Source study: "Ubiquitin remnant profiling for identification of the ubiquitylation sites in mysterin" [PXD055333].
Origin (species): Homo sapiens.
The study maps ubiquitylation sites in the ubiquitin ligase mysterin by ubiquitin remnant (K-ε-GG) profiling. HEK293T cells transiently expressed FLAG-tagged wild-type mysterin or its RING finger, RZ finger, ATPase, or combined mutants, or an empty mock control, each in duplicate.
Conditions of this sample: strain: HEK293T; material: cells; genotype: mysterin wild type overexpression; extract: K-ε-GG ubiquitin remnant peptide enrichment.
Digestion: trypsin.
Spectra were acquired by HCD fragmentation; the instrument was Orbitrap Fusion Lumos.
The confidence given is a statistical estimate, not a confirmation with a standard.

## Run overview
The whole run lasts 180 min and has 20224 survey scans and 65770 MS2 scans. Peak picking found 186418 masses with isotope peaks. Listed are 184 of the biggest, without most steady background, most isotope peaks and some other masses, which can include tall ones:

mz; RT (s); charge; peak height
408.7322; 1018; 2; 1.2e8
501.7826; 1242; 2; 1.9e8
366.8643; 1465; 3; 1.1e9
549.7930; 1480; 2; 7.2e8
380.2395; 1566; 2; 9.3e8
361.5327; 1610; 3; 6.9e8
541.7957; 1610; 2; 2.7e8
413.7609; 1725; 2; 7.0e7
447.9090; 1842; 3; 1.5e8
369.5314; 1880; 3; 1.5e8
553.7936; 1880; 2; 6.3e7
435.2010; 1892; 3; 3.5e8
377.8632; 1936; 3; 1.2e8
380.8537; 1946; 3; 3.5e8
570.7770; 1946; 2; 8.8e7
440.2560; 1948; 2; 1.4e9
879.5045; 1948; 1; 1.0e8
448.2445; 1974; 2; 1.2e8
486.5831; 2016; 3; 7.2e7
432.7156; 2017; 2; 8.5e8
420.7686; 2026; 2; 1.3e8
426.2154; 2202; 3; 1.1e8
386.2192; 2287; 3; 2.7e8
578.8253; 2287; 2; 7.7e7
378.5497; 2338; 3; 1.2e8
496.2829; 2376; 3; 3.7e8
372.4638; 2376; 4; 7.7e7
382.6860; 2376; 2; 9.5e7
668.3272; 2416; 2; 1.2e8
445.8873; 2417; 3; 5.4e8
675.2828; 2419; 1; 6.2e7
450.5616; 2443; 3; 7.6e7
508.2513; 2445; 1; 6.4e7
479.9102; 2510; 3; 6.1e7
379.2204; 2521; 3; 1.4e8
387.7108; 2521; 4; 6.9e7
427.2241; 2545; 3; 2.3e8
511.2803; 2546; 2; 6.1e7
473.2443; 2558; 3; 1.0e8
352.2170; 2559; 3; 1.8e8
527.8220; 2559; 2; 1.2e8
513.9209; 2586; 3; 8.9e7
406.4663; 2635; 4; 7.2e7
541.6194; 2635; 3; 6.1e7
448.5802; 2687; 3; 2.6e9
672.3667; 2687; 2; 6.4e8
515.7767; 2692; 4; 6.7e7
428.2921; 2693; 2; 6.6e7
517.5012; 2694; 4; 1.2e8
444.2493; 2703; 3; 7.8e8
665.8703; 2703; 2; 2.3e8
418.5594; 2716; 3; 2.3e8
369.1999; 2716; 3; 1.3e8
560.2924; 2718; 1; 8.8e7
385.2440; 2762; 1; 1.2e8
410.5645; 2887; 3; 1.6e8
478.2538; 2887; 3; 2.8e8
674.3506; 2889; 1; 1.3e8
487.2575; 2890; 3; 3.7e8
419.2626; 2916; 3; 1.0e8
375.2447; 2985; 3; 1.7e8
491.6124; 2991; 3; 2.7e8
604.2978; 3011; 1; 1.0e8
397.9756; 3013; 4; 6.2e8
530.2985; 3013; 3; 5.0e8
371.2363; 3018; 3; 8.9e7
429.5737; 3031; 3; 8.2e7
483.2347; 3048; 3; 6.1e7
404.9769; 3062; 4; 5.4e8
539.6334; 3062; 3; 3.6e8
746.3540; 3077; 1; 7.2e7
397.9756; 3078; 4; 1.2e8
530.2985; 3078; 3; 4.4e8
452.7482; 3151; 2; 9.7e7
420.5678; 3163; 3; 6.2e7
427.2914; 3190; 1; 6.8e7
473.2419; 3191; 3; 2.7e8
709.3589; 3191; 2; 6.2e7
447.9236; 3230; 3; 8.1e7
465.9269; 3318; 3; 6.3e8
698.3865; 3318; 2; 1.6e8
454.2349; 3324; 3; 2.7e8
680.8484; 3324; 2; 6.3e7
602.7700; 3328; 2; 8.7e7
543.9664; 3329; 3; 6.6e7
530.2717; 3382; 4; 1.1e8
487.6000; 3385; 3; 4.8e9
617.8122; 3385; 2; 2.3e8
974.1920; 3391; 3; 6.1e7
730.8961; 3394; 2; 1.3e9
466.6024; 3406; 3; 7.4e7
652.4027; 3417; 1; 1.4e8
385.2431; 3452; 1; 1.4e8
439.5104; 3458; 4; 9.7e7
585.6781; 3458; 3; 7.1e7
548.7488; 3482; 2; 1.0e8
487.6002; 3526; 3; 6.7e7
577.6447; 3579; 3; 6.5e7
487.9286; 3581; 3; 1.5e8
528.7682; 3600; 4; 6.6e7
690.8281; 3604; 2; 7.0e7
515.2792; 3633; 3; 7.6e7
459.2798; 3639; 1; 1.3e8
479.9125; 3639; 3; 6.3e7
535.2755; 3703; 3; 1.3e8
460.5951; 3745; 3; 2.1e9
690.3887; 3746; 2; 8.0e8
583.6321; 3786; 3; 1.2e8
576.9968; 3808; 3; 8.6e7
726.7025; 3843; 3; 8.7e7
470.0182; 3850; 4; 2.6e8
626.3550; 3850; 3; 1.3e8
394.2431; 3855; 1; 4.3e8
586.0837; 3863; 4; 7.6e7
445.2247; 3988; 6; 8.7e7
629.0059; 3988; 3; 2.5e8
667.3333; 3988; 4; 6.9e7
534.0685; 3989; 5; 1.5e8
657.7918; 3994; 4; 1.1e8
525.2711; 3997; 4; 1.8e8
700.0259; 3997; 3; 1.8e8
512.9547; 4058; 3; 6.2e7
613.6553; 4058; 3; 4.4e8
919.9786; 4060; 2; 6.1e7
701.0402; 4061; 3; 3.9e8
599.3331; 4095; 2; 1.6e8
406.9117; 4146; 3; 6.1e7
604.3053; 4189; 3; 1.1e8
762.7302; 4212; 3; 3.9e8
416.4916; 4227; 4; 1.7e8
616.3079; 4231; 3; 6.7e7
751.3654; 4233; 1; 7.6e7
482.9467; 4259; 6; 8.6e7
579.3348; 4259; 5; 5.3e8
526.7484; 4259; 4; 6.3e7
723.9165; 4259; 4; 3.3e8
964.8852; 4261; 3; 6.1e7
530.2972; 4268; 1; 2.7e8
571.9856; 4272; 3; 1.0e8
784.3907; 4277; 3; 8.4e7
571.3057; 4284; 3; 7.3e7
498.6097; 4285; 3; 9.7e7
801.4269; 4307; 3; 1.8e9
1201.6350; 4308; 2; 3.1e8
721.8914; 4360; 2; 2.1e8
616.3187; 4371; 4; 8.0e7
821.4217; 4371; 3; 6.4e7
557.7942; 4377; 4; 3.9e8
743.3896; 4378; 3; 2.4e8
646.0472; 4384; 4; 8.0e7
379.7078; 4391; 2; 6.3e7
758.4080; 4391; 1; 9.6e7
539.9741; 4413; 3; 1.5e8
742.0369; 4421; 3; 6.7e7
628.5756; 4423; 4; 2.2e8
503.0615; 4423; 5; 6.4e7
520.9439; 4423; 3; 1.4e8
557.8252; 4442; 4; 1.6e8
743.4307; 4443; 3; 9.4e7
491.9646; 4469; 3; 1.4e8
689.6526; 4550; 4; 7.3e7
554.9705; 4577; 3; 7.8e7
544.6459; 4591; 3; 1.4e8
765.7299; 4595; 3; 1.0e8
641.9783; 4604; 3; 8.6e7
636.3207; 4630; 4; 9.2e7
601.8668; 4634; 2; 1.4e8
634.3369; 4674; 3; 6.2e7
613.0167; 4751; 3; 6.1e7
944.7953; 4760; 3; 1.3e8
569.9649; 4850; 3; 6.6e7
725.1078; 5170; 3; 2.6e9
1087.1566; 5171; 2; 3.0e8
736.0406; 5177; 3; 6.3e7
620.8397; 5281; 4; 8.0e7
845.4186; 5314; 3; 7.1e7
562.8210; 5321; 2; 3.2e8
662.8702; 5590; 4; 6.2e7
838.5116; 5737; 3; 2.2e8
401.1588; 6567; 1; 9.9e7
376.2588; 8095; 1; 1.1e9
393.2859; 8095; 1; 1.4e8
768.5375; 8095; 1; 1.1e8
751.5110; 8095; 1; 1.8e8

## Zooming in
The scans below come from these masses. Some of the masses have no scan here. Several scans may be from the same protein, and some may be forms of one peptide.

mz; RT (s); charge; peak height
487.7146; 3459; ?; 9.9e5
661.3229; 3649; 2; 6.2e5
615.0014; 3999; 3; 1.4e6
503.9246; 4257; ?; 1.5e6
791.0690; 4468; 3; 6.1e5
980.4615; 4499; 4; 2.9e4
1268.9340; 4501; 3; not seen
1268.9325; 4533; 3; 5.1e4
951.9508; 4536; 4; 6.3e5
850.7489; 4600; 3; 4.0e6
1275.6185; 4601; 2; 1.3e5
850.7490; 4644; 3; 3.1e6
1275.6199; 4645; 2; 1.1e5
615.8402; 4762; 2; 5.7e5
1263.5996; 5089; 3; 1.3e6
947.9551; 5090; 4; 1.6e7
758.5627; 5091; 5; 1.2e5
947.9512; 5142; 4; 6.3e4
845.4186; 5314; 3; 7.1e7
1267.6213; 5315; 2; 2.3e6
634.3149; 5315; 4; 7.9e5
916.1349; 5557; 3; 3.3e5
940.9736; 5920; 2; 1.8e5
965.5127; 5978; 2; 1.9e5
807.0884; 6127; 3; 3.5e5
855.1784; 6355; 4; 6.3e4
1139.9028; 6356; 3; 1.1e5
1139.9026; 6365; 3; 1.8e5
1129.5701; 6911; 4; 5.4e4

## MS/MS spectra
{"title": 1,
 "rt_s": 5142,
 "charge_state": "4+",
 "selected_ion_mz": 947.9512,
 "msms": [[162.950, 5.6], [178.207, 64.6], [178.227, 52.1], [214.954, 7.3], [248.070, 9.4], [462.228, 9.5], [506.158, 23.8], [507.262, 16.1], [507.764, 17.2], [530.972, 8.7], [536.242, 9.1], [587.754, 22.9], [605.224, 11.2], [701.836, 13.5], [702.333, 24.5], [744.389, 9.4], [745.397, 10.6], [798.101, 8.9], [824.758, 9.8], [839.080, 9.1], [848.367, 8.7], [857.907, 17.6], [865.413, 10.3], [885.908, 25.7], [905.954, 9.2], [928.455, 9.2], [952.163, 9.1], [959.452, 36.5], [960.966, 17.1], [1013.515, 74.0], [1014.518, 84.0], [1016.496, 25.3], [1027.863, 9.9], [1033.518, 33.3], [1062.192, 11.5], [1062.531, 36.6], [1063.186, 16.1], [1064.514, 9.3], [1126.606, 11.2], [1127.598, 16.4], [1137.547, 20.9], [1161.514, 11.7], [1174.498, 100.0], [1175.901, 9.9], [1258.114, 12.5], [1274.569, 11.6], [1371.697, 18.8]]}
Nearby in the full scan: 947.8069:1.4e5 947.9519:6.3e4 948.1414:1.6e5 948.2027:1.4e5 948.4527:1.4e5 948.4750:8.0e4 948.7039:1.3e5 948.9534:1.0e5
Candidate peptides:
  C[+57.0215]SEEVSPMQLIK[+114.0429]QNIFGPSQKVPGGEQEDAESR, 0.90
Protein: E3 ubiquitin-protein ligase RNF213 (RNF213, Q63HN8)
Interpreted peaks: [(462.228, "y4"), (1174.498, "y11"), (587.754, "y11++"), (885.908, "y17++"), (959.452, "y18++"), (1258.114, "y22++"), (839.080, "y22+++"), (1062.192, "y28+++"), (248.070, "b2"), (506.158, "b4"), (605.224, "b5"), (1274.569, "b11"), (1064.514, "y20-NH3++"), (1062.531, "y28+++ M+1")]

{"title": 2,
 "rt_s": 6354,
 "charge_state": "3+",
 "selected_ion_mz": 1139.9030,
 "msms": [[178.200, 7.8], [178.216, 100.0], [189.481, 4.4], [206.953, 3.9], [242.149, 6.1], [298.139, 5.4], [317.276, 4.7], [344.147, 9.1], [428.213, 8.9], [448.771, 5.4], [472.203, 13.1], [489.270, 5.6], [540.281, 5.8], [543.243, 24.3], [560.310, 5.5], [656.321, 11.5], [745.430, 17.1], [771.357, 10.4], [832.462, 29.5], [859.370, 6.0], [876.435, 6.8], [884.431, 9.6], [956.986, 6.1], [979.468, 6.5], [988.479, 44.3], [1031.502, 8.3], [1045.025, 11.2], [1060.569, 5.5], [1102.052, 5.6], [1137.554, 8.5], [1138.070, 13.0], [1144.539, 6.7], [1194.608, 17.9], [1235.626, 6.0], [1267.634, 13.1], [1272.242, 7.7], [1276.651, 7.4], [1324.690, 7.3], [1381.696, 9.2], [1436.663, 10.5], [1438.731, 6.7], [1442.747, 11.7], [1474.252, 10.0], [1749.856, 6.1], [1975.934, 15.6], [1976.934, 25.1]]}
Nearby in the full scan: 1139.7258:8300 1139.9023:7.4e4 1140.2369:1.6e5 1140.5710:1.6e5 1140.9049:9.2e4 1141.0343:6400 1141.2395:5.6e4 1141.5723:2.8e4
Candidate peptides:
  DDIQALDIFLANLPEAK[+114.0429]C[+57.0215]SEEVSPM[+15.9949]QLIK, 0.99
Protein: E3 ubiquitin-protein ligase RNF213 (RNF213, Q63HN8)
Interpreted peaks: [(745.430, "y6"), (832.462, "y7"), (1060.569, "y9"), (1276.651, "y11"), (1436.663, "y12"), (1749.856, "y14"), (1975.934, "y16"), (988.479, "y16++"), (1045.025, "y17++"), (1102.052, "y18++"), (1137.554, "y19++"), (1267.634, "y21++"), (1381.696, "y23++"), (344.147, "b3"), (472.203, "b4"), (543.243, "b5"), (656.321, "b6"), (771.357, "b7"), (884.431, "b8"), (1031.502, "b9"), (1442.747, "b13"), (979.468, "y16-H2O++"), (242.149, "IQ internal"), (298.139, "PEA internal"), (428.213, "DIQA internal"), (489.270, "LDIF internal"), (540.281, "PEAK[+114.0429] internal"), (1976.934, "y16 M+1")]

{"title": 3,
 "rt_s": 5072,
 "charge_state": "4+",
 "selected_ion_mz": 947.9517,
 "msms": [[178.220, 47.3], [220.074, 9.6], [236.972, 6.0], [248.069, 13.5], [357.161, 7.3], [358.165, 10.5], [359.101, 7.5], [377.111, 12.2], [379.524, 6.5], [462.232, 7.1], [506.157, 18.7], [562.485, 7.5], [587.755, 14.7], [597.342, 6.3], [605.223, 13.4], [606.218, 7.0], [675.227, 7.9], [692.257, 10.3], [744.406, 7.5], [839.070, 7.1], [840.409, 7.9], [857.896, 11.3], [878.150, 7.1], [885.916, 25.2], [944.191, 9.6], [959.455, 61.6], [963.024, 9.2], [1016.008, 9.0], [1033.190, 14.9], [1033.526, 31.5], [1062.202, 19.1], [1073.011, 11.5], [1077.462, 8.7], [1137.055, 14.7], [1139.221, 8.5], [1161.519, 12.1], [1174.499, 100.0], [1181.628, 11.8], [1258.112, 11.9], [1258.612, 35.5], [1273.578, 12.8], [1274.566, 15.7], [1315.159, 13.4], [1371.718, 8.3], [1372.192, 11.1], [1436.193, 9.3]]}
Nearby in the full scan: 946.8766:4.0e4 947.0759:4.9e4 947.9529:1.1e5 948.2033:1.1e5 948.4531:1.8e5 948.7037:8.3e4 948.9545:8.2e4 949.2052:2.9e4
Same precursor as scan 1. Shared peaks include that scan's y4, y11, y11++, y17++, y18++, y22++, y22+++ and y28+++.
Candidate peptides:
  C[+57.0215]SEEVSPMQLIK[+114.0429]QNIFGPSQKVPGGEQEDAESR, 0.90
Protein: E3 ubiquitin-protein ligase RNF213 (RNF213, Q63HN8)
Interpreted peaks: [(462.232, "y4"), (1077.462, "y10"), (1174.499, "y11"), (587.755, "y11++"), (1273.578, "y12"), (885.916, "y17++"), (959.455, "y18++"), (1016.008, "y19++"), (1073.011, "y20++"), (1137.055, "y21++"), (1258.112, "y22++"), (839.070, "y22+++"), (1033.190, "y27+++"), (1062.202, "y28+++"), (248.069, "b2"), (377.111, "b3"), (506.157, "b4"), (605.223, "b5"), (692.257, "b6"), (1274.566, "b11"), (1258.612, "b21++"), (359.101, "b3-H2O"), (220.074, "a2"), (357.161, "PMQ internal"), (358.165, "EEV internal"), (1033.526, "y27+++ M+1")]

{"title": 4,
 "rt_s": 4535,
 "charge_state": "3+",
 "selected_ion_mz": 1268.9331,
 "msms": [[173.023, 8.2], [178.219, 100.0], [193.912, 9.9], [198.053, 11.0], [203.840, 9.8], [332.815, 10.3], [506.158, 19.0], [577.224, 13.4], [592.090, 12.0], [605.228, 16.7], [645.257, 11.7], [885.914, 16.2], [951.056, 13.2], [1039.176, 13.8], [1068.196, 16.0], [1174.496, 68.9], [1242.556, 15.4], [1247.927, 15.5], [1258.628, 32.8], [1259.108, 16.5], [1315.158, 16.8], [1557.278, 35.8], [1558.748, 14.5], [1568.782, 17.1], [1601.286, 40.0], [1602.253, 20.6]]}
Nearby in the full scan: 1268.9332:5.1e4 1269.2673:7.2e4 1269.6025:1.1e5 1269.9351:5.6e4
Against scan 3, the neutral mass is about 16.00 Da heavier. The peaks in common include that scan's b4, b5, y11 and y17++.
Candidate peptides:
  C[+57.0215]SEEVSPM[+15.9949]QLIK[+114.0429]QNIFGPSQKVPGGEQEDAESR, 0.50
  C[+57.0215]SEEVSPM[+15.9949]QLIKQNIFGPSQK[+114.0429]VPGGEQEDAESR, 0.10
Positional isomers that this scan does not fully resolve.
Protein: E3 ubiquitin-protein ligase RNF213 (RNF213, Q63HN8), if the peptide is right
Interpreted peaks under the best match: [(1174.496, "y11"), (885.914, "y17++"), (1557.278, "y27++"), (506.158, "b4"), (605.228, "b5")]

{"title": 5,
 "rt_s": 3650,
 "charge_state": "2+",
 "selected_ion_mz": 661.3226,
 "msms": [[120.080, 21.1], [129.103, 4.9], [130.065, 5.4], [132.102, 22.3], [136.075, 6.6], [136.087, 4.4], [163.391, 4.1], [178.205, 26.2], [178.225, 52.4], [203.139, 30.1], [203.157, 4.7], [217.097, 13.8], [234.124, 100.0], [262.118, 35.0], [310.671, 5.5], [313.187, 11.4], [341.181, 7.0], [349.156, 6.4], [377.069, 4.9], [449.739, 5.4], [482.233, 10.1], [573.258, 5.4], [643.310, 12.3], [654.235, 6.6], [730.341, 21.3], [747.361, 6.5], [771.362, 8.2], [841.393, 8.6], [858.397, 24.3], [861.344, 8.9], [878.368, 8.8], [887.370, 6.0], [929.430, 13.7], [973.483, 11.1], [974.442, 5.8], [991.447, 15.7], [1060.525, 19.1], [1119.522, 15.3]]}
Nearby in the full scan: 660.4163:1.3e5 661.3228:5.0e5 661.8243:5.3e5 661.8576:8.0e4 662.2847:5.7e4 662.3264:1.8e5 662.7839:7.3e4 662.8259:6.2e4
Candidate peptides:
  NFSGK[+114.0429]DDIQAL, 0.99
Protein: E3 ubiquitin-protein ligase RNF213 (RNF213, Q63HN8)
Interpreted peaks: [(132.102, "y1"), (203.139, "y2"), (973.483, "y8"), (1060.525, "y9"), (262.118, "b2"), (878.368, "b7"), (991.447, "b8"), (313.187, "y3-H2O"), (449.739, "y7-H2O++"), (861.344, "b7-NH3"), (234.124, "a2"), (120.080, "imm. F")]

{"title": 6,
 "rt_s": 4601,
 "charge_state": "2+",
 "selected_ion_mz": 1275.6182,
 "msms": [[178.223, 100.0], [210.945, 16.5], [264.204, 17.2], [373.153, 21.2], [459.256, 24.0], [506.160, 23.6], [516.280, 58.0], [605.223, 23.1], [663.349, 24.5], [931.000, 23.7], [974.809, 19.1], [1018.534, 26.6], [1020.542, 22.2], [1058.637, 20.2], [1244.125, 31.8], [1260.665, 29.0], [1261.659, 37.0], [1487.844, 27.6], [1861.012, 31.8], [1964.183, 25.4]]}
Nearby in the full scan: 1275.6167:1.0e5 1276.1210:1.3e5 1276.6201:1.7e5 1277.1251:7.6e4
Candidate peptides:
  C[+57.0215]SEEVSPM[+15.9949]QLIK[+114.0429]QNIFGPSQK, 0.90
Protein: E3 ubiquitin-protein ligase RNF213 (RNF213, Q63HN8)
Interpreted peaks: [(459.256, "y4"), (516.280, "y5"), (663.349, "y6"), (1018.534, "y9"), (1260.665, "y10"), (506.160, "b4"), (605.223, "b5"), (373.153, "PM[+15.9949]Q internal"), (1261.659, "y10 M+1")]

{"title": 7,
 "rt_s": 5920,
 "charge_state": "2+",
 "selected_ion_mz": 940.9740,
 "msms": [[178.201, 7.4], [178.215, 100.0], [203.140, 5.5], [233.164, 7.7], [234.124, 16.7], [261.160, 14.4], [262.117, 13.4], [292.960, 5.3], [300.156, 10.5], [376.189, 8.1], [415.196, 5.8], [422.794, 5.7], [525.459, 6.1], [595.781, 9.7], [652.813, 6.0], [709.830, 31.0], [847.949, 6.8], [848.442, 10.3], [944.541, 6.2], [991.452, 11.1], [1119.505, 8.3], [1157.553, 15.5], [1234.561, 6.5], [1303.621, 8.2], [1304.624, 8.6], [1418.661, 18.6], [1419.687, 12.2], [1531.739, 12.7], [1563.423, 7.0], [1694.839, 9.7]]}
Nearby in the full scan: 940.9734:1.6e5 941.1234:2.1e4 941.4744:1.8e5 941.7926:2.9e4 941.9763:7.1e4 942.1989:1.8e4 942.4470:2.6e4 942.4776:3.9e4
Candidate peptides:
  NFSGK[+114.0429]DDIQALDIFLA, 0.99
Protein: E3 ubiquitin-protein ligase RNF213 (RNF213, Q63HN8)
Interpreted peaks: [(203.140, "y2"), (262.117, "b2"), (991.452, "b8"), (1119.505, "b9"), (595.781, "b10++"), (1303.621, "b11"), (1418.661, "b12"), (709.830, "b12++"), (1531.739, "b13"), (234.124, "a2"), (300.156, "ALD internal"), (376.189, "DIF internal"), (415.196, "GK[+114.0429]D internal"), (1304.624, "b11 M+1")]

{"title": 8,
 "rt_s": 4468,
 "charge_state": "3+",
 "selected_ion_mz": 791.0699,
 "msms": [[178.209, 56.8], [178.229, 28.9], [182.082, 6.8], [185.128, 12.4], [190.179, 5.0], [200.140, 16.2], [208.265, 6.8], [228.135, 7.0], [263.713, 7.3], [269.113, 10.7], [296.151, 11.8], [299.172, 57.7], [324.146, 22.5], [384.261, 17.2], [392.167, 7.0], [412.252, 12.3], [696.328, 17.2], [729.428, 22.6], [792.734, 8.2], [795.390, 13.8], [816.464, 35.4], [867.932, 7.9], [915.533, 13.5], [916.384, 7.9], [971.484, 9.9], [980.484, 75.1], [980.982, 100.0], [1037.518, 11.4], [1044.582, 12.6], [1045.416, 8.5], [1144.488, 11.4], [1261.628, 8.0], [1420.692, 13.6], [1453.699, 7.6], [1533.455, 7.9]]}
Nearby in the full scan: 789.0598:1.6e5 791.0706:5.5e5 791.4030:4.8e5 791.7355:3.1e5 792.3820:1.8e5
Candidate peptides:
  LANLPEAK[+114.0429]C[+57.0215]SEEVSPMQLIK, 0.90
Protein: E3 ubiquitin-protein ligase RNF213 (RNF213, Q63HN8)
Interpreted peaks: [(729.428, "y6"), (816.464, "y7"), (915.533, "y8"), (1044.582, "y9"), (1420.692, "y12"), (980.484, "y16++"), (185.128, "b2"), (299.172, "b3"), (412.252, "b4"), (971.484, "y16-H2O++"), (384.261, "a4"), (980.982, "y16++ M+1")]

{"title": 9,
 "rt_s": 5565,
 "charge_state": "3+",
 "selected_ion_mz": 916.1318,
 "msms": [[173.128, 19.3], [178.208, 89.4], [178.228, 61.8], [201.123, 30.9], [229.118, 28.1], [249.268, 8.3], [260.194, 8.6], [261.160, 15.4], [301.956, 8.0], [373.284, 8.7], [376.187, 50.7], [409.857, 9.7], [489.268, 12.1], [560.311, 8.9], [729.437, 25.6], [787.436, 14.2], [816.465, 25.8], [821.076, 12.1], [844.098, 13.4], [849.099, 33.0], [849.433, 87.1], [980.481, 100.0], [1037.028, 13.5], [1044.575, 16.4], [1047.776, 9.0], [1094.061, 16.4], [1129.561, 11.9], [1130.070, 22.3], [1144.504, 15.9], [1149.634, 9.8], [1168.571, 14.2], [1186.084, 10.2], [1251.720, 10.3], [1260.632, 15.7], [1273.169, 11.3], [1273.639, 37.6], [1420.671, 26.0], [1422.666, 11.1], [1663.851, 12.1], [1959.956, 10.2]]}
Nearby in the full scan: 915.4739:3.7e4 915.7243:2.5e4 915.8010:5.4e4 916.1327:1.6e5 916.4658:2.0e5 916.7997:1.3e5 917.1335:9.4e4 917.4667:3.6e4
Compared with scan 8, this peptide measures about 375.19 Da heavier. Shared peaks include scan 8's y6, y7, y9, y12 and y16++. Moved by the same mass: scan 8's b2 to 560.311 (b5 here), b4 to 787.436 (b7 here).
Candidate peptides:
  DIFLANLPEAK[+114.0429]C[+57.0215]SEEVSPMQLIK, 0.99
Protein: E3 ubiquitin-protein ligase RNF213 (RNF213, Q63HN8)
Interpreted peaks: [(260.194, "y2"), (373.284, "y3"), (729.437, "y6"), (816.465, "y7"), (1044.575, "y9"), (1260.632, "y11"), (1420.671, "y12"), (1959.956, "y16"), (980.481, "y16++"), (1037.028, "y17++"), (1094.061, "y18++"), (1129.561, "y19++"), (1186.084, "y20++"), (229.118, "b2"), (376.187, "b3"), (489.268, "b4"), (560.311, "b5"), (787.436, "b7"), (201.123, "a2"), (261.160, "IF internal"), (1130.070, "y19++ M+1")]

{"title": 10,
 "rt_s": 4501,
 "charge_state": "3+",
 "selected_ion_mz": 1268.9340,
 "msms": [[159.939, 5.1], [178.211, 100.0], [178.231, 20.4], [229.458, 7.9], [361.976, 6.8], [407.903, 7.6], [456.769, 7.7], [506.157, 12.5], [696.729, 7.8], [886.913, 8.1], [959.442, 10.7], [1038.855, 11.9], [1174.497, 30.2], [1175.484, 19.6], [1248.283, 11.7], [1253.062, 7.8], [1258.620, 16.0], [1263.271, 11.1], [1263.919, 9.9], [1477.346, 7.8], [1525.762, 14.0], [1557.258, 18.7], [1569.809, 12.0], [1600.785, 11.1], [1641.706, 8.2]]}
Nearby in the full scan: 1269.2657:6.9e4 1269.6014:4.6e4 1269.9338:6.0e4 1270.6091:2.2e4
Candidate peptides:
  C[+57.0215]SEEVSPM[+15.9949]QLIK[+114.0429]QNIFGPSQKVPGGEQEDAESR, 0.45
  C[+57.0215]SEEVSPM[+15.9949]QLIKQNIFGPSQK[+114.0429]VPGGEQEDAESR, 0.10
Positional isomers that this scan does not fully resolve.
Protein: E3 ubiquitin-protein ligase RNF213 (RNF213, Q63HN8), if the peptide is right
Interpreted peaks under the best match: [(1174.497, "y11"), (959.442, "y18++"), (1557.258, "y27++"), (1600.785, "y28++"), (506.157, "b4"), (1263.271, "precursor-NH3+++")]

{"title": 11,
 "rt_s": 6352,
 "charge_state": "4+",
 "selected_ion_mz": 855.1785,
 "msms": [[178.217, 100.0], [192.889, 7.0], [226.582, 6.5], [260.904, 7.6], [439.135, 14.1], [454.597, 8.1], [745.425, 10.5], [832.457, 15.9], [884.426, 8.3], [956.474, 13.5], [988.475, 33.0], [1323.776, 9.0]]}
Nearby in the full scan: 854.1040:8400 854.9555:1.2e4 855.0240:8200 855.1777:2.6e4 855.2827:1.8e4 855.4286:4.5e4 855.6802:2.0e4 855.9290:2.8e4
The same neutral mass as scan 2, at another charge and at about the same time. Recurring here: that scan's b8, y6, y7 and y16++.
Candidate peptides:
  DDIQALDIFLANLPEAK[+114.0429]C[+57.0215]SEEVSPM[+15.9949]QLIK, 0.60
Protein: E3 ubiquitin-protein ligase RNF213 (RNF213, Q63HN8), if the peptide is right
Interpreted peaks: [(745.425, "y6"), (832.457, "y7"), (988.475, "y16++"), (884.426, "b8"), (956.474, "y16-CH4SO++")]

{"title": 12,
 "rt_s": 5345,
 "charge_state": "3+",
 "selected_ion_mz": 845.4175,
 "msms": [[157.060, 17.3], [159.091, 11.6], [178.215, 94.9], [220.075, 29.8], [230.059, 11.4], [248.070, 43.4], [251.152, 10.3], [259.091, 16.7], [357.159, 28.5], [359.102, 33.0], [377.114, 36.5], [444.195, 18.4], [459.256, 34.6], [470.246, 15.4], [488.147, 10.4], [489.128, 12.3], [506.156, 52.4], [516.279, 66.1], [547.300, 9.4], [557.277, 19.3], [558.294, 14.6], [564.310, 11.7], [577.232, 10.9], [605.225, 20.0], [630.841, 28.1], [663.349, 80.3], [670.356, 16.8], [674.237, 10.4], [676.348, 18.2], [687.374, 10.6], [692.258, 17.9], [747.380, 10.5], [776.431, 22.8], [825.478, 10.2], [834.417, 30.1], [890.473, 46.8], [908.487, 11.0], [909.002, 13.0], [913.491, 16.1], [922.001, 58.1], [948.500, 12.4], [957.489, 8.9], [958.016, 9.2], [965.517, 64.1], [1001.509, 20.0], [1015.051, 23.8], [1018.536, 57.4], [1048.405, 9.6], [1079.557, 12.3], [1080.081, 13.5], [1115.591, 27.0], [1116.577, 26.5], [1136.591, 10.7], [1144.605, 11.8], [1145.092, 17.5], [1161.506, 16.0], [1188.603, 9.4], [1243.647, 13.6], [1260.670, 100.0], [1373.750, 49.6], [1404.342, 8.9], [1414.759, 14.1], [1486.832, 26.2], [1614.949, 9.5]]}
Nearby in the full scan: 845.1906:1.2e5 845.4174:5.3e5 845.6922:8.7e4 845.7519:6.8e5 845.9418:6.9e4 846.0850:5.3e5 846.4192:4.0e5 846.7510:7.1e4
Against scan 6, the neutral mass is about 15.99 Da lighter. Recurring here: scan 6's b4, b5, y4, y5, y6, y9 and y10.
Candidate peptides:
  C[+57.0215]SEEVSPMQLIK[+114.0429]QNIFGPSQK, 0.99
Protein: E3 ubiquitin-protein ligase RNF213 (RNF213, Q63HN8)
Interpreted peaks: [(459.256, "y4"), (516.279, "y5"), (663.349, "y6"), (776.431, "y7"), (890.473, "y8"), (1018.536, "y9"), (1260.670, "y10"), (630.841, "y10++"), (1373.750, "y11"), (687.374, "y11++"), (1486.832, "y12"), (922.001, "y15++"), (965.517, "y16++"), (1015.051, "y17++"), (248.070, "b2"), (377.114, "b3"), (506.156, "b4"), (605.225, "b5"), (692.258, "b6"), (1048.405, "b9"), (1161.506, "b10"), (1001.509, "y9-NH3"), (1243.647, "y10-NH3"), (913.491, "y15-NH3++"), (230.059, "b2-H2O"), (359.102, "b3-H2O"), (488.147, "b4-H2O"), (674.237, "b6-H2O"), (220.075, "a2"), (577.232, "a5"), (259.091, "EE internal"), (357.159, "PMQ internal"), (444.195, "SPMQ internal"), (470.246, "PMQL internal")]

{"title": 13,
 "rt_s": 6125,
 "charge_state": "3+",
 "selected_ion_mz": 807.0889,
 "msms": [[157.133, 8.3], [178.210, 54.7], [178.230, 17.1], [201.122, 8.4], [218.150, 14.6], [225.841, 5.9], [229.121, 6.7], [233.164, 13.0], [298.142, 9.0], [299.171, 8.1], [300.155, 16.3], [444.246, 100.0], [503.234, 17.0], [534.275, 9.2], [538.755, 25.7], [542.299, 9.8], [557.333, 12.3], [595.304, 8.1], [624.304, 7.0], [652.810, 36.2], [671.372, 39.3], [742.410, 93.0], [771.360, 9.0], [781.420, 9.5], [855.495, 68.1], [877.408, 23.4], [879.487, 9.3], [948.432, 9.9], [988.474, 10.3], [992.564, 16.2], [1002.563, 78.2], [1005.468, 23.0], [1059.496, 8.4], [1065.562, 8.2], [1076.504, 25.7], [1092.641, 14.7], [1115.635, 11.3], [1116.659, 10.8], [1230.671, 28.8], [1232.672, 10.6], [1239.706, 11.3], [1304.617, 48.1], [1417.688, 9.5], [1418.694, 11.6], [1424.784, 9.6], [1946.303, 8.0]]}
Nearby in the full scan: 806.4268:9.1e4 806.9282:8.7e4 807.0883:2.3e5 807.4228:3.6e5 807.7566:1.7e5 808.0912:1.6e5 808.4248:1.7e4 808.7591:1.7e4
Candidate peptides:
  NFSGKDDIQALDIFLANLPEAK, 0.99
Protein: E3 ubiquitin-protein ligase RNF213 (RNF213, Q63HN8)
Interpreted peaks: [(218.150, "y2"), (444.246, "y4"), (557.333, "y5"), (671.372, "y6"), (742.410, "y7"), (855.495, "y8"), (1002.563, "y9"), (1115.635, "y10"), (1230.671, "y11"), (534.275, "b5"), (877.408, "b8"), (1005.468, "b9"), (503.234, "b9++"), (1076.504, "b10"), (538.755, "b10++"), (595.304, "b11++"), (1304.617, "b12"), (652.810, "b12++"), (1417.688, "b13"), (201.122, "y2-NH3"), (229.121, "DI internal"), (298.142, "PEA internal"), (299.171, "LAN internal"), (300.155, "ALD internal"), (1418.694, "b13 M+1")]

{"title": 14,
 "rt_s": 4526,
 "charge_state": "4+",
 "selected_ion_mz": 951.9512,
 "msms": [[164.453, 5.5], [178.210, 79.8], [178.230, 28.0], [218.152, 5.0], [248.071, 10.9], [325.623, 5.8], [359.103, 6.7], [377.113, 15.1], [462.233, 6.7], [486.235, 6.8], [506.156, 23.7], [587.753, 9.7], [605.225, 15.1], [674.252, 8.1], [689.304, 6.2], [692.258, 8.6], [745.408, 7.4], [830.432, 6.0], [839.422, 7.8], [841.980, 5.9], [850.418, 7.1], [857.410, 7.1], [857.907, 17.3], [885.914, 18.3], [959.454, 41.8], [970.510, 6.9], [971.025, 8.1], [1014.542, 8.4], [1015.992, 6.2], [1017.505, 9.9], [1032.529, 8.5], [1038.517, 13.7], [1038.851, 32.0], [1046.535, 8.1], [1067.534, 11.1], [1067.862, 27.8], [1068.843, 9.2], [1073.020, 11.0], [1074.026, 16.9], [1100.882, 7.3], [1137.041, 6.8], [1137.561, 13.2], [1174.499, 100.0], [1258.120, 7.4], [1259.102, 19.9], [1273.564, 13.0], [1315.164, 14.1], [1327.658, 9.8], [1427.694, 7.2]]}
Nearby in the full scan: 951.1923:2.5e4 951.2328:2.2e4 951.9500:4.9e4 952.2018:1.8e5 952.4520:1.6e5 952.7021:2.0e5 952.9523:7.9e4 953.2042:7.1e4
Compared with scan 3, this peptide measures about 16.00 Da heavier. Recurring here: scan 3's y11++, y12, y17++, y18++, y19++, y20++, y21++ and y22++. Moved by the same mass, divided by the ion's charge: scan 3's y27+++ to 1038.517, y28+++ to 1067.534.
Candidate peptides:
  C[+57.0215]SEEVSPM[+15.9949]QLIK[+114.0429]QNIFGPSQKVPGGEQEDAESR, 0.90
Protein: E3 ubiquitin-protein ligase RNF213 (RNF213, Q63HN8)
Interpreted peaks: [(462.233, "y4"), (1174.499, "y11"), (587.753, "y11++"), (1273.564, "y12"), (857.410, "y16++"), (885.914, "y17++"), (959.454, "y18++"), (1015.992, "y19++"), (1073.020, "y20++"), (1137.041, "y21++"), (1258.120, "y22++"), (1038.517, "y27+++"), (1067.534, "y28+++"), (248.071, "b2"), (377.113, "b3"), (506.156, "b4"), (605.225, "b5"), (692.258, "b6"), (359.103, "b3-H2O"), (674.252, "b6-H2O"), (486.235, "PM[+15.9949]QL internal"), (1038.851, "y27+++ M+1"), (1067.862, "y28+++ M+1")]

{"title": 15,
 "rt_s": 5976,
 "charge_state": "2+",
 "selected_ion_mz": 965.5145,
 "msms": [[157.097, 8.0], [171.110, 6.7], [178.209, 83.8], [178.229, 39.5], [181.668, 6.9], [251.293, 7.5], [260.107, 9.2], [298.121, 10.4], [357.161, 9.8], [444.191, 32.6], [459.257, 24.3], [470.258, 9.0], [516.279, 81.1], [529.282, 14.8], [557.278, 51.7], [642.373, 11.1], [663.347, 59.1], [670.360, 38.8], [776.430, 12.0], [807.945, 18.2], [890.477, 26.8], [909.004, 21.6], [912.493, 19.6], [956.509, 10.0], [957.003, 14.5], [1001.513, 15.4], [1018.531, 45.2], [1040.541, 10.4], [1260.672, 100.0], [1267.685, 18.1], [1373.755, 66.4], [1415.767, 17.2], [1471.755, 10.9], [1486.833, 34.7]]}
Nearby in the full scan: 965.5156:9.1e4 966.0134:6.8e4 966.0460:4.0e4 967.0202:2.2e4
Against scan 12, the neutral mass is about 604.22 Da lighter. The peaks in common include that scan's y5, y6, y7, y8, y9, y10, y11 and y12. Moved by the same mass: scan 12's b9 to 444.191 (b4 here), b10 to 557.278 (b5 here).
Candidate peptides:
  SPMQLIK[+114.0429]QNIFGPSQK, 0.98
Protein: E3 ubiquitin-protein ligase RNF213 (RNF213, Q63HN8)
Interpreted peaks: [(459.257, "y4"), (516.279, "y5"), (663.347, "y6"), (776.430, "y7"), (890.477, "y8"), (1018.531, "y9"), (1260.672, "y10"), (1373.755, "y11"), (1486.833, "y12"), (807.945, "y13++"), (444.191, "b4"), (557.278, "b5"), (670.360, "b6"), (912.493, "b7"), (1267.685, "b10"), (1001.513, "y9-NH3"), (298.121, "b3-H2O"), (157.097, "a2"), (529.282, "a5"), (956.509, "precursor-H2O++"), (957.003, "precursor-NH3++"), (260.107, "MQ internal"), (357.161, "PMQ internal")]

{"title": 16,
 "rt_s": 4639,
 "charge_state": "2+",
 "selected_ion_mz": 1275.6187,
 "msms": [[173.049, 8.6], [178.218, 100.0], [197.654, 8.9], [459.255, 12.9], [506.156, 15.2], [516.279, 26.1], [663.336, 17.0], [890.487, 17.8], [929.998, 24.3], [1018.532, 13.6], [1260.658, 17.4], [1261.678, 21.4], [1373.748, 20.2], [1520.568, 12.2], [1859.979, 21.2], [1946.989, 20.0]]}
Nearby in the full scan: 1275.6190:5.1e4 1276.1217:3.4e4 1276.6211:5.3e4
Same precursor as scan 6. Recurring here: that scan's b4, y4, y5, y6, y9 and y10.
Candidate peptides:
  C[+57.0215]SEEVSPM[+15.9949]QLIK[+114.0429]QNIFGPSQK, 0.90
Protein: E3 ubiquitin-protein ligase RNF213 (RNF213, Q63HN8)
Interpreted peaks: [(459.255, "y4"), (516.279, "y5"), (663.336, "y6"), (890.487, "y8"), (1018.532, "y9"), (1260.658, "y10"), (1373.748, "y11"), (929.998, "y15++"), (506.156, "b4")]

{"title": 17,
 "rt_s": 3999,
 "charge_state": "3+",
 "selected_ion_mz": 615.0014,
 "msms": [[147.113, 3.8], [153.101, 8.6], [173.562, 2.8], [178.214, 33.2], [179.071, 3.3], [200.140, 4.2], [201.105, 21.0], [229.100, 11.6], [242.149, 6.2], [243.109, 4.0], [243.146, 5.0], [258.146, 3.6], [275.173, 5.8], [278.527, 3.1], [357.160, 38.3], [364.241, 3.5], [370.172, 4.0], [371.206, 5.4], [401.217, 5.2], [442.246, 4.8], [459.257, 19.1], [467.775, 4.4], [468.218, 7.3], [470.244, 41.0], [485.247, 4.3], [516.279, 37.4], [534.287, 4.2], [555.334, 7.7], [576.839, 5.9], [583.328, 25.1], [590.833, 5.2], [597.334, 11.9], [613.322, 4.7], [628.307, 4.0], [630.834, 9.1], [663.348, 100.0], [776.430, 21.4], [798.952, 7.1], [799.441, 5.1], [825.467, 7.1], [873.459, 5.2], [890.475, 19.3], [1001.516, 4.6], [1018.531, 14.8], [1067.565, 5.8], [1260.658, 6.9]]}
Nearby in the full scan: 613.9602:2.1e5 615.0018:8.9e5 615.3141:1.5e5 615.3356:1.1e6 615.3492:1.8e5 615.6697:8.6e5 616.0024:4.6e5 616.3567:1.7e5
Compared with scan 15, the neutral mass is about 87.03 Da lighter. Shared peaks include scan 15's y4, y5, y6, y7, y8, y9 and y10. Shifted by that mass: scan 15's b4 to 357.160 (b3 here), b5 to 470.244 (b4 here), b6 to 583.328 (b5 here), b7 to 825.467 (b6 here).
Candidate peptides:
  PMQLIK[+114.0429]QNIFGPSQK, 0.99
Protein: E3 ubiquitin-protein ligase RNF213 (RNF213, Q63HN8)
Interpreted peaks: [(147.113, "y1"), (275.173, "y2"), (459.257, "y4"), (516.279, "y5"), (663.348, "y6"), (776.430, "y7"), (890.475, "y8"), (1018.531, "y9"), (1260.658, "y10"), (630.834, "y10++"), (229.100, "b2"), (357.160, "b3"), (470.244, "b4"), (583.328, "b5"), (825.467, "b6"), (1067.565, "b8"), (534.287, "b8++"), (590.833, "b9++"), (258.146, "y2-NH3"), (1001.516, "y9-NH3"), (798.952, "y13-H2O++"), (799.441, "y13-NH3++"), (201.105, "a2"), (442.246, "a4"), (555.334, "a5"), (242.149, "QL internal"), (243.109, "QN internal"), (370.172, "GPSQ internal"), (371.206, "K[+114.0429]Q internal"), (485.247, "K[+114.0429]QN internal")]

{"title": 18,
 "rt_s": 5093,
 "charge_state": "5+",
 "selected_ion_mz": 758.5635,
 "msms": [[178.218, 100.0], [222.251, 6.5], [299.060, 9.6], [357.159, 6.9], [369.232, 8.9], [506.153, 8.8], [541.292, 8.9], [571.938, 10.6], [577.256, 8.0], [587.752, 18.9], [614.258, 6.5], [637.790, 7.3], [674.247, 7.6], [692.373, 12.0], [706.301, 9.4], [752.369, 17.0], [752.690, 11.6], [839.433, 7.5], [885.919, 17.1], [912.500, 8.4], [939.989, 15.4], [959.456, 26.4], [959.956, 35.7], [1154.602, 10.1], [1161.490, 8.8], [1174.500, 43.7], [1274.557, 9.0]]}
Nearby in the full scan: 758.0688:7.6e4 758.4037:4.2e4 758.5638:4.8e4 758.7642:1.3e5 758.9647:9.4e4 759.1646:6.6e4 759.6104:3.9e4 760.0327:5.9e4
Same neutral mass as scan 3, in a different charge state and at about the same time. Recurring here: that scan's b4, b11, y11, y11++, y17++ and y18++.
Candidate peptides:
  C[+57.0215]SEEVSPMQLIK[+114.0429]QNIFGPSQKVPGGEQEDAESR, 0.90
Protein: E3 ubiquitin-protein ligase RNF213 (RNF213, Q63HN8)
Interpreted peaks: [(577.256, "y5"), (706.301, "y6"), (1174.500, "y11"), (587.752, "y11++"), (571.938, "y16+++"), (885.919, "y17++"), (959.456, "y18++"), (506.153, "b4"), (1161.490, "b10"), (1274.557, "b11"), (674.247, "b6-H2O"), (357.159, "PMQ internal"), (959.956, "y18++ M+1")]

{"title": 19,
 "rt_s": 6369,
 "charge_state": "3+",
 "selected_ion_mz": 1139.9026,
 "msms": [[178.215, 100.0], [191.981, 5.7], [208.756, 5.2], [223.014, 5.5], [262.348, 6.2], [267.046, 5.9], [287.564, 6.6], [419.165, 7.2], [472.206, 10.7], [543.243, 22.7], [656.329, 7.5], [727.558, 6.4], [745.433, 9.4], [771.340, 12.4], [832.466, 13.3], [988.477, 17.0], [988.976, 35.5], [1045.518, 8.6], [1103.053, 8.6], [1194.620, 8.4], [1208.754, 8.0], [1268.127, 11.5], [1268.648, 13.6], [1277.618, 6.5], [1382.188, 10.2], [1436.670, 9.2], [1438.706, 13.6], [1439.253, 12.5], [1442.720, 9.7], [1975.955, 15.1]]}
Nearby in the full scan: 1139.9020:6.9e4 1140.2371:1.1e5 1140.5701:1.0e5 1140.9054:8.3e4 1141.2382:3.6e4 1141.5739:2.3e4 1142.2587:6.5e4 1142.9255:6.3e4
Same precursor as scan 2 and at about the same time. The peaks in common include scan 2's b4, b5, b6, y6, y7, y12, y16 and y16++.
Candidate peptides:
  DDIQALDIFLANLPEAK[+114.0429]C[+57.0215]SEEVSPM[+15.9949]QLIK, 0.90
Protein: E3 ubiquitin-protein ligase RNF213 (RNF213, Q63HN8)
Interpreted peaks: [(745.433, "y6"), (832.466, "y7"), (1436.670, "y12"), (1975.955, "y16"), (988.477, "y16++"), (472.206, "b4"), (543.243, "b5"), (656.329, "b6"), (988.976, "y16++ M+1")]

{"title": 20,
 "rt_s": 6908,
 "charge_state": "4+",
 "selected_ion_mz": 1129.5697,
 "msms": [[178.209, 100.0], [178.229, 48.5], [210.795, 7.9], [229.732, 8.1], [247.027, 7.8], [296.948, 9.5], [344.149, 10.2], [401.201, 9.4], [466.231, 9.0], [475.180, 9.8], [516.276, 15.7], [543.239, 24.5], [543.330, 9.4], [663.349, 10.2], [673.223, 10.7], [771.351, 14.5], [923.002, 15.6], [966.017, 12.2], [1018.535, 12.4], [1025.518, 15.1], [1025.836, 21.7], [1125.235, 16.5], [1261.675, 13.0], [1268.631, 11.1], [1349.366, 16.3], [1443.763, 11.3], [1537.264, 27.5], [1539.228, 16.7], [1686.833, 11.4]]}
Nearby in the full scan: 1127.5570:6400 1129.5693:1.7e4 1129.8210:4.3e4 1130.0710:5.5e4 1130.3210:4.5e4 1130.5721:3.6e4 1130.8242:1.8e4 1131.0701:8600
Candidate peptides: no reliable match

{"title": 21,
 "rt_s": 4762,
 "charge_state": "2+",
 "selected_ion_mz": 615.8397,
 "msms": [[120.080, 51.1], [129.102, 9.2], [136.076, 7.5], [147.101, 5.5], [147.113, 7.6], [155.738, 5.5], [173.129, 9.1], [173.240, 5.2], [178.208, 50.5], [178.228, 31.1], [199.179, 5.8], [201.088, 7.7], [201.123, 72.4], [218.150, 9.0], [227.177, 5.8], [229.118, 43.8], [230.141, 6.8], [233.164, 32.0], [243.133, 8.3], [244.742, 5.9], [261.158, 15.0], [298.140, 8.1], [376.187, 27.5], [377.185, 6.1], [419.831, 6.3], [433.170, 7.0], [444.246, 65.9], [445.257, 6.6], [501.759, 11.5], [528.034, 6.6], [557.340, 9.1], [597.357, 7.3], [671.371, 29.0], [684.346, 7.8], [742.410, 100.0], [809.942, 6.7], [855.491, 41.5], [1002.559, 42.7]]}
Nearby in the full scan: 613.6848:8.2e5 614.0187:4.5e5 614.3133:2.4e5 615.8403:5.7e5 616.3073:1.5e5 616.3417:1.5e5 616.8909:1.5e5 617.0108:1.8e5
Compared with scan 13, the neutral mass is about 1188.58 Da lighter. Shared peaks include that scan's y2, y4, y6, y7, y8 and y9.
Candidate peptides:
  DIFLANLPEAK, 0.99
Protein: E3 ubiquitin-protein ligase RNF213 (RNF213, Q63HN8)
Interpreted peaks: [(147.113, "y1"), (218.150, "y2"), (444.246, "y4"), (671.371, "y6"), (742.410, "y7"), (855.491, "y8"), (1002.559, "y9"), (229.118, "b2"), (376.187, "b3"), (129.102, "y1-H2O"), (201.123, "a2"), (201.088, "EA internal"), (233.164, "IF-CO internal"), (261.158, "IF internal"), (298.140, "PEA internal"), (120.080, "imm. F")]

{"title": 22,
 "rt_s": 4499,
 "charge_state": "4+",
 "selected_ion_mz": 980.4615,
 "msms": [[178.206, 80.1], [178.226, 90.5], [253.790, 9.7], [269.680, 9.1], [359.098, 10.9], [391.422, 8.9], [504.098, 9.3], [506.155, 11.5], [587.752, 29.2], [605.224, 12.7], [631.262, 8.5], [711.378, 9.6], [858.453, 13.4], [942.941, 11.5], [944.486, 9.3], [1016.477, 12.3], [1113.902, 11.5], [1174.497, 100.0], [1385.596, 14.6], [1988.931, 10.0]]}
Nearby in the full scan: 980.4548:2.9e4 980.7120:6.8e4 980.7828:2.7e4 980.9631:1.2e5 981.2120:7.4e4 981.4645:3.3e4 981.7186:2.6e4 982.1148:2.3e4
Candidate peptides:
  C[+57.0215]SEEVSPM[+15.9949]QLIK[+114.0429]QNIFGPSQK[+114.0429]VPGGEQEDAESR, 0.35
Protein: E3 ubiquitin-protein ligase RNF213 (RNF213, Q63HN8), if the peptide is right
Interpreted peaks: [(1174.497, "y11"), (587.752, "y11++"), (942.941, "y17++"), (1016.477, "y18++"), (506.155, "b4"), (605.224, "b5"), (359.098, "b3-H2O")]

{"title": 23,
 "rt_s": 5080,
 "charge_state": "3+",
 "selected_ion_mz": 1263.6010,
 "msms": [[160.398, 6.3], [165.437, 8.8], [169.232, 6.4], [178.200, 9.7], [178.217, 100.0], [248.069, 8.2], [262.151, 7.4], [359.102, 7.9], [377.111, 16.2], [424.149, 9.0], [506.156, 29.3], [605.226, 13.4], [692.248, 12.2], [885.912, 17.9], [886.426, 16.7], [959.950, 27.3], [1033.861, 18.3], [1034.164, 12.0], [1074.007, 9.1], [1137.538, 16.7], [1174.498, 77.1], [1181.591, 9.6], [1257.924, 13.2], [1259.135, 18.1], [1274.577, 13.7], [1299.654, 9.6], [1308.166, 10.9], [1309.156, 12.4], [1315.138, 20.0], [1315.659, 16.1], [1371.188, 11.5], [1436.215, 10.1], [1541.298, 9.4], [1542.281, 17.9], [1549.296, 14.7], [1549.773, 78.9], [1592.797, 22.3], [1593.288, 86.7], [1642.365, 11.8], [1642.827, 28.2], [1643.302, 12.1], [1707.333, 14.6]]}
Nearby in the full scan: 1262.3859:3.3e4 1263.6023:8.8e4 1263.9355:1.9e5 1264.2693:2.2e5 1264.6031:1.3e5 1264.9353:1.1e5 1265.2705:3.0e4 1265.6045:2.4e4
Same neutral mass as scan 18, in a different charge state and at about the same time. Shared peaks include scan 18's b4, b11, y11 and y17++.
Candidate peptides:
  C[+57.0215]SEEVSPMQLIK[+114.0429]QNIFGPSQKVPGGEQEDAESR, 0.70
  C[+57.0215]SEEVSPMQLIKQNIFGPSQK[+114.0429]VPGGEQEDAESR, 0.20
Positional isomers that this scan does not fully resolve.
Protein: E3 ubiquitin-protein ligase RNF213 (RNF213, Q63HN8)
Interpreted peaks under the best match: [(262.151, "y2"), (1174.498, "y11"), (885.912, "y17++"), (1371.188, "y24++"), (1549.296, "y27++"), (1592.797, "y28++"), (248.069, "b2"), (377.111, "b3"), (506.156, "b4"), (605.226, "b5"), (692.248, "b6"), (1274.577, "b11"), (1308.166, "b22++"), (1542.281, "b27++"), (359.102, "b3-H2O"), (1299.654, "b22-NH3++"), (1257.924, "precursor-NH3+++")]

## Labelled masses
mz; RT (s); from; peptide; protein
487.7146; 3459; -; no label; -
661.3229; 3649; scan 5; NFSGK[+114.0429]DDIQAL; RNF213
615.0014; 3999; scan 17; PMQLIK[+114.0429]QNIFGPSQK; RNF213
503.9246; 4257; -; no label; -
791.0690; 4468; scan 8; LANLPEAK[+114.0429]C[+57.0215]SEEVSPMQLIK; RNF213
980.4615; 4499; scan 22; C[+57.0215]SEEVSPM[+15.9949]QLIK[+114.0429]QNIFGPSQK[+114.0429]VPGGEQEDAESR (only a guess); RNF213, if the peptide is right
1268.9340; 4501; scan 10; C[+57.0215]SEEVSPM[+15.9949]QLIK[+114.0429]QNIFGPSQKVPGGEQEDAESR (only a guess); RNF213, if the peptide is right
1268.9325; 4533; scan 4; C[+57.0215]SEEVSPM[+15.9949]QLIK[+114.0429]QNIFGPSQKVPGGEQEDAESR (uncertain); RNF213, if the peptide is right
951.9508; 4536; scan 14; C[+57.0215]SEEVSPM[+15.9949]QLIK[+114.0429]QNIFGPSQKVPGGEQEDAESR; RNF213
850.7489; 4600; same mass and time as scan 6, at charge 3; C[+57.0215]SEEVSPM[+15.9949]QLIK[+114.0429]QNIFGPSQK; RNF213
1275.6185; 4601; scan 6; C[+57.0215]SEEVSPM[+15.9949]QLIK[+114.0429]QNIFGPSQK; RNF213
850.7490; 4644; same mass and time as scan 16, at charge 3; C[+57.0215]SEEVSPM[+15.9949]QLIK[+114.0429]QNIFGPSQK; RNF213
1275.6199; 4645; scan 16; C[+57.0215]SEEVSPM[+15.9949]QLIK[+114.0429]QNIFGPSQK; RNF213
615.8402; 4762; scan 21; DIFLANLPEAK; RNF213
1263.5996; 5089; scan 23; C[+57.0215]SEEVSPMQLIK[+114.0429]QNIFGPSQKVPGGEQEDAESR (site uncertain); RNF213
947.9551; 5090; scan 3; C[+57.0215]SEEVSPMQLIK[+114.0429]QNIFGPSQKVPGGEQEDAESR; RNF213
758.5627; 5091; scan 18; C[+57.0215]SEEVSPMQLIK[+114.0429]QNIFGPSQKVPGGEQEDAESR; RNF213
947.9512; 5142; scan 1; C[+57.0215]SEEVSPMQLIK[+114.0429]QNIFGPSQKVPGGEQEDAESR; RNF213
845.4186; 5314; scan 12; C[+57.0215]SEEVSPMQLIK[+114.0429]QNIFGPSQK; RNF213
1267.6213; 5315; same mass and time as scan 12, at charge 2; C[+57.0215]SEEVSPMQLIK[+114.0429]QNIFGPSQK; RNF213
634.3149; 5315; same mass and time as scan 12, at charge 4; C[+57.0215]SEEVSPMQLIK[+114.0429]QNIFGPSQK; RNF213
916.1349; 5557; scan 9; DIFLANLPEAK[+114.0429]C[+57.0215]SEEVSPMQLIK; RNF213
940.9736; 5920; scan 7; NFSGK[+114.0429]DDIQALDIFLA; RNF213
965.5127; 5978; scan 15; SPMQLIK[+114.0429]QNIFGPSQK; RNF213
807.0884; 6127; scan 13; NFSGKDDIQALDIFLANLPEAK; RNF213
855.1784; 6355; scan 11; DDIQALDIFLANLPEAK[+114.0429]C[+57.0215]SEEVSPM[+15.9949]QLIK (uncertain); RNF213, if the peptide is right
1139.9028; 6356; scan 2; DDIQALDIFLANLPEAK[+114.0429]C[+57.0215]SEEVSPM[+15.9949]QLIK; RNF213
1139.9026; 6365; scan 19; DDIQALDIFLANLPEAK[+114.0429]C[+57.0215]SEEVSPM[+15.9949]QLIK; RNF213
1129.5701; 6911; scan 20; no label; -

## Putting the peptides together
- Scans 1, 2, 3, 5, 6, 7, 8, 9, 12, 13, 14, 15, 16, 17, 18, 19, 21 and 23: 11 peptides of E3 ubiquitin-protein ligase RNF213 (RNF213, Q63HN8). These scans cover residues 2986-3040 of its 5207 residues. Scans 4, 10, 11 and 22 may belong here too.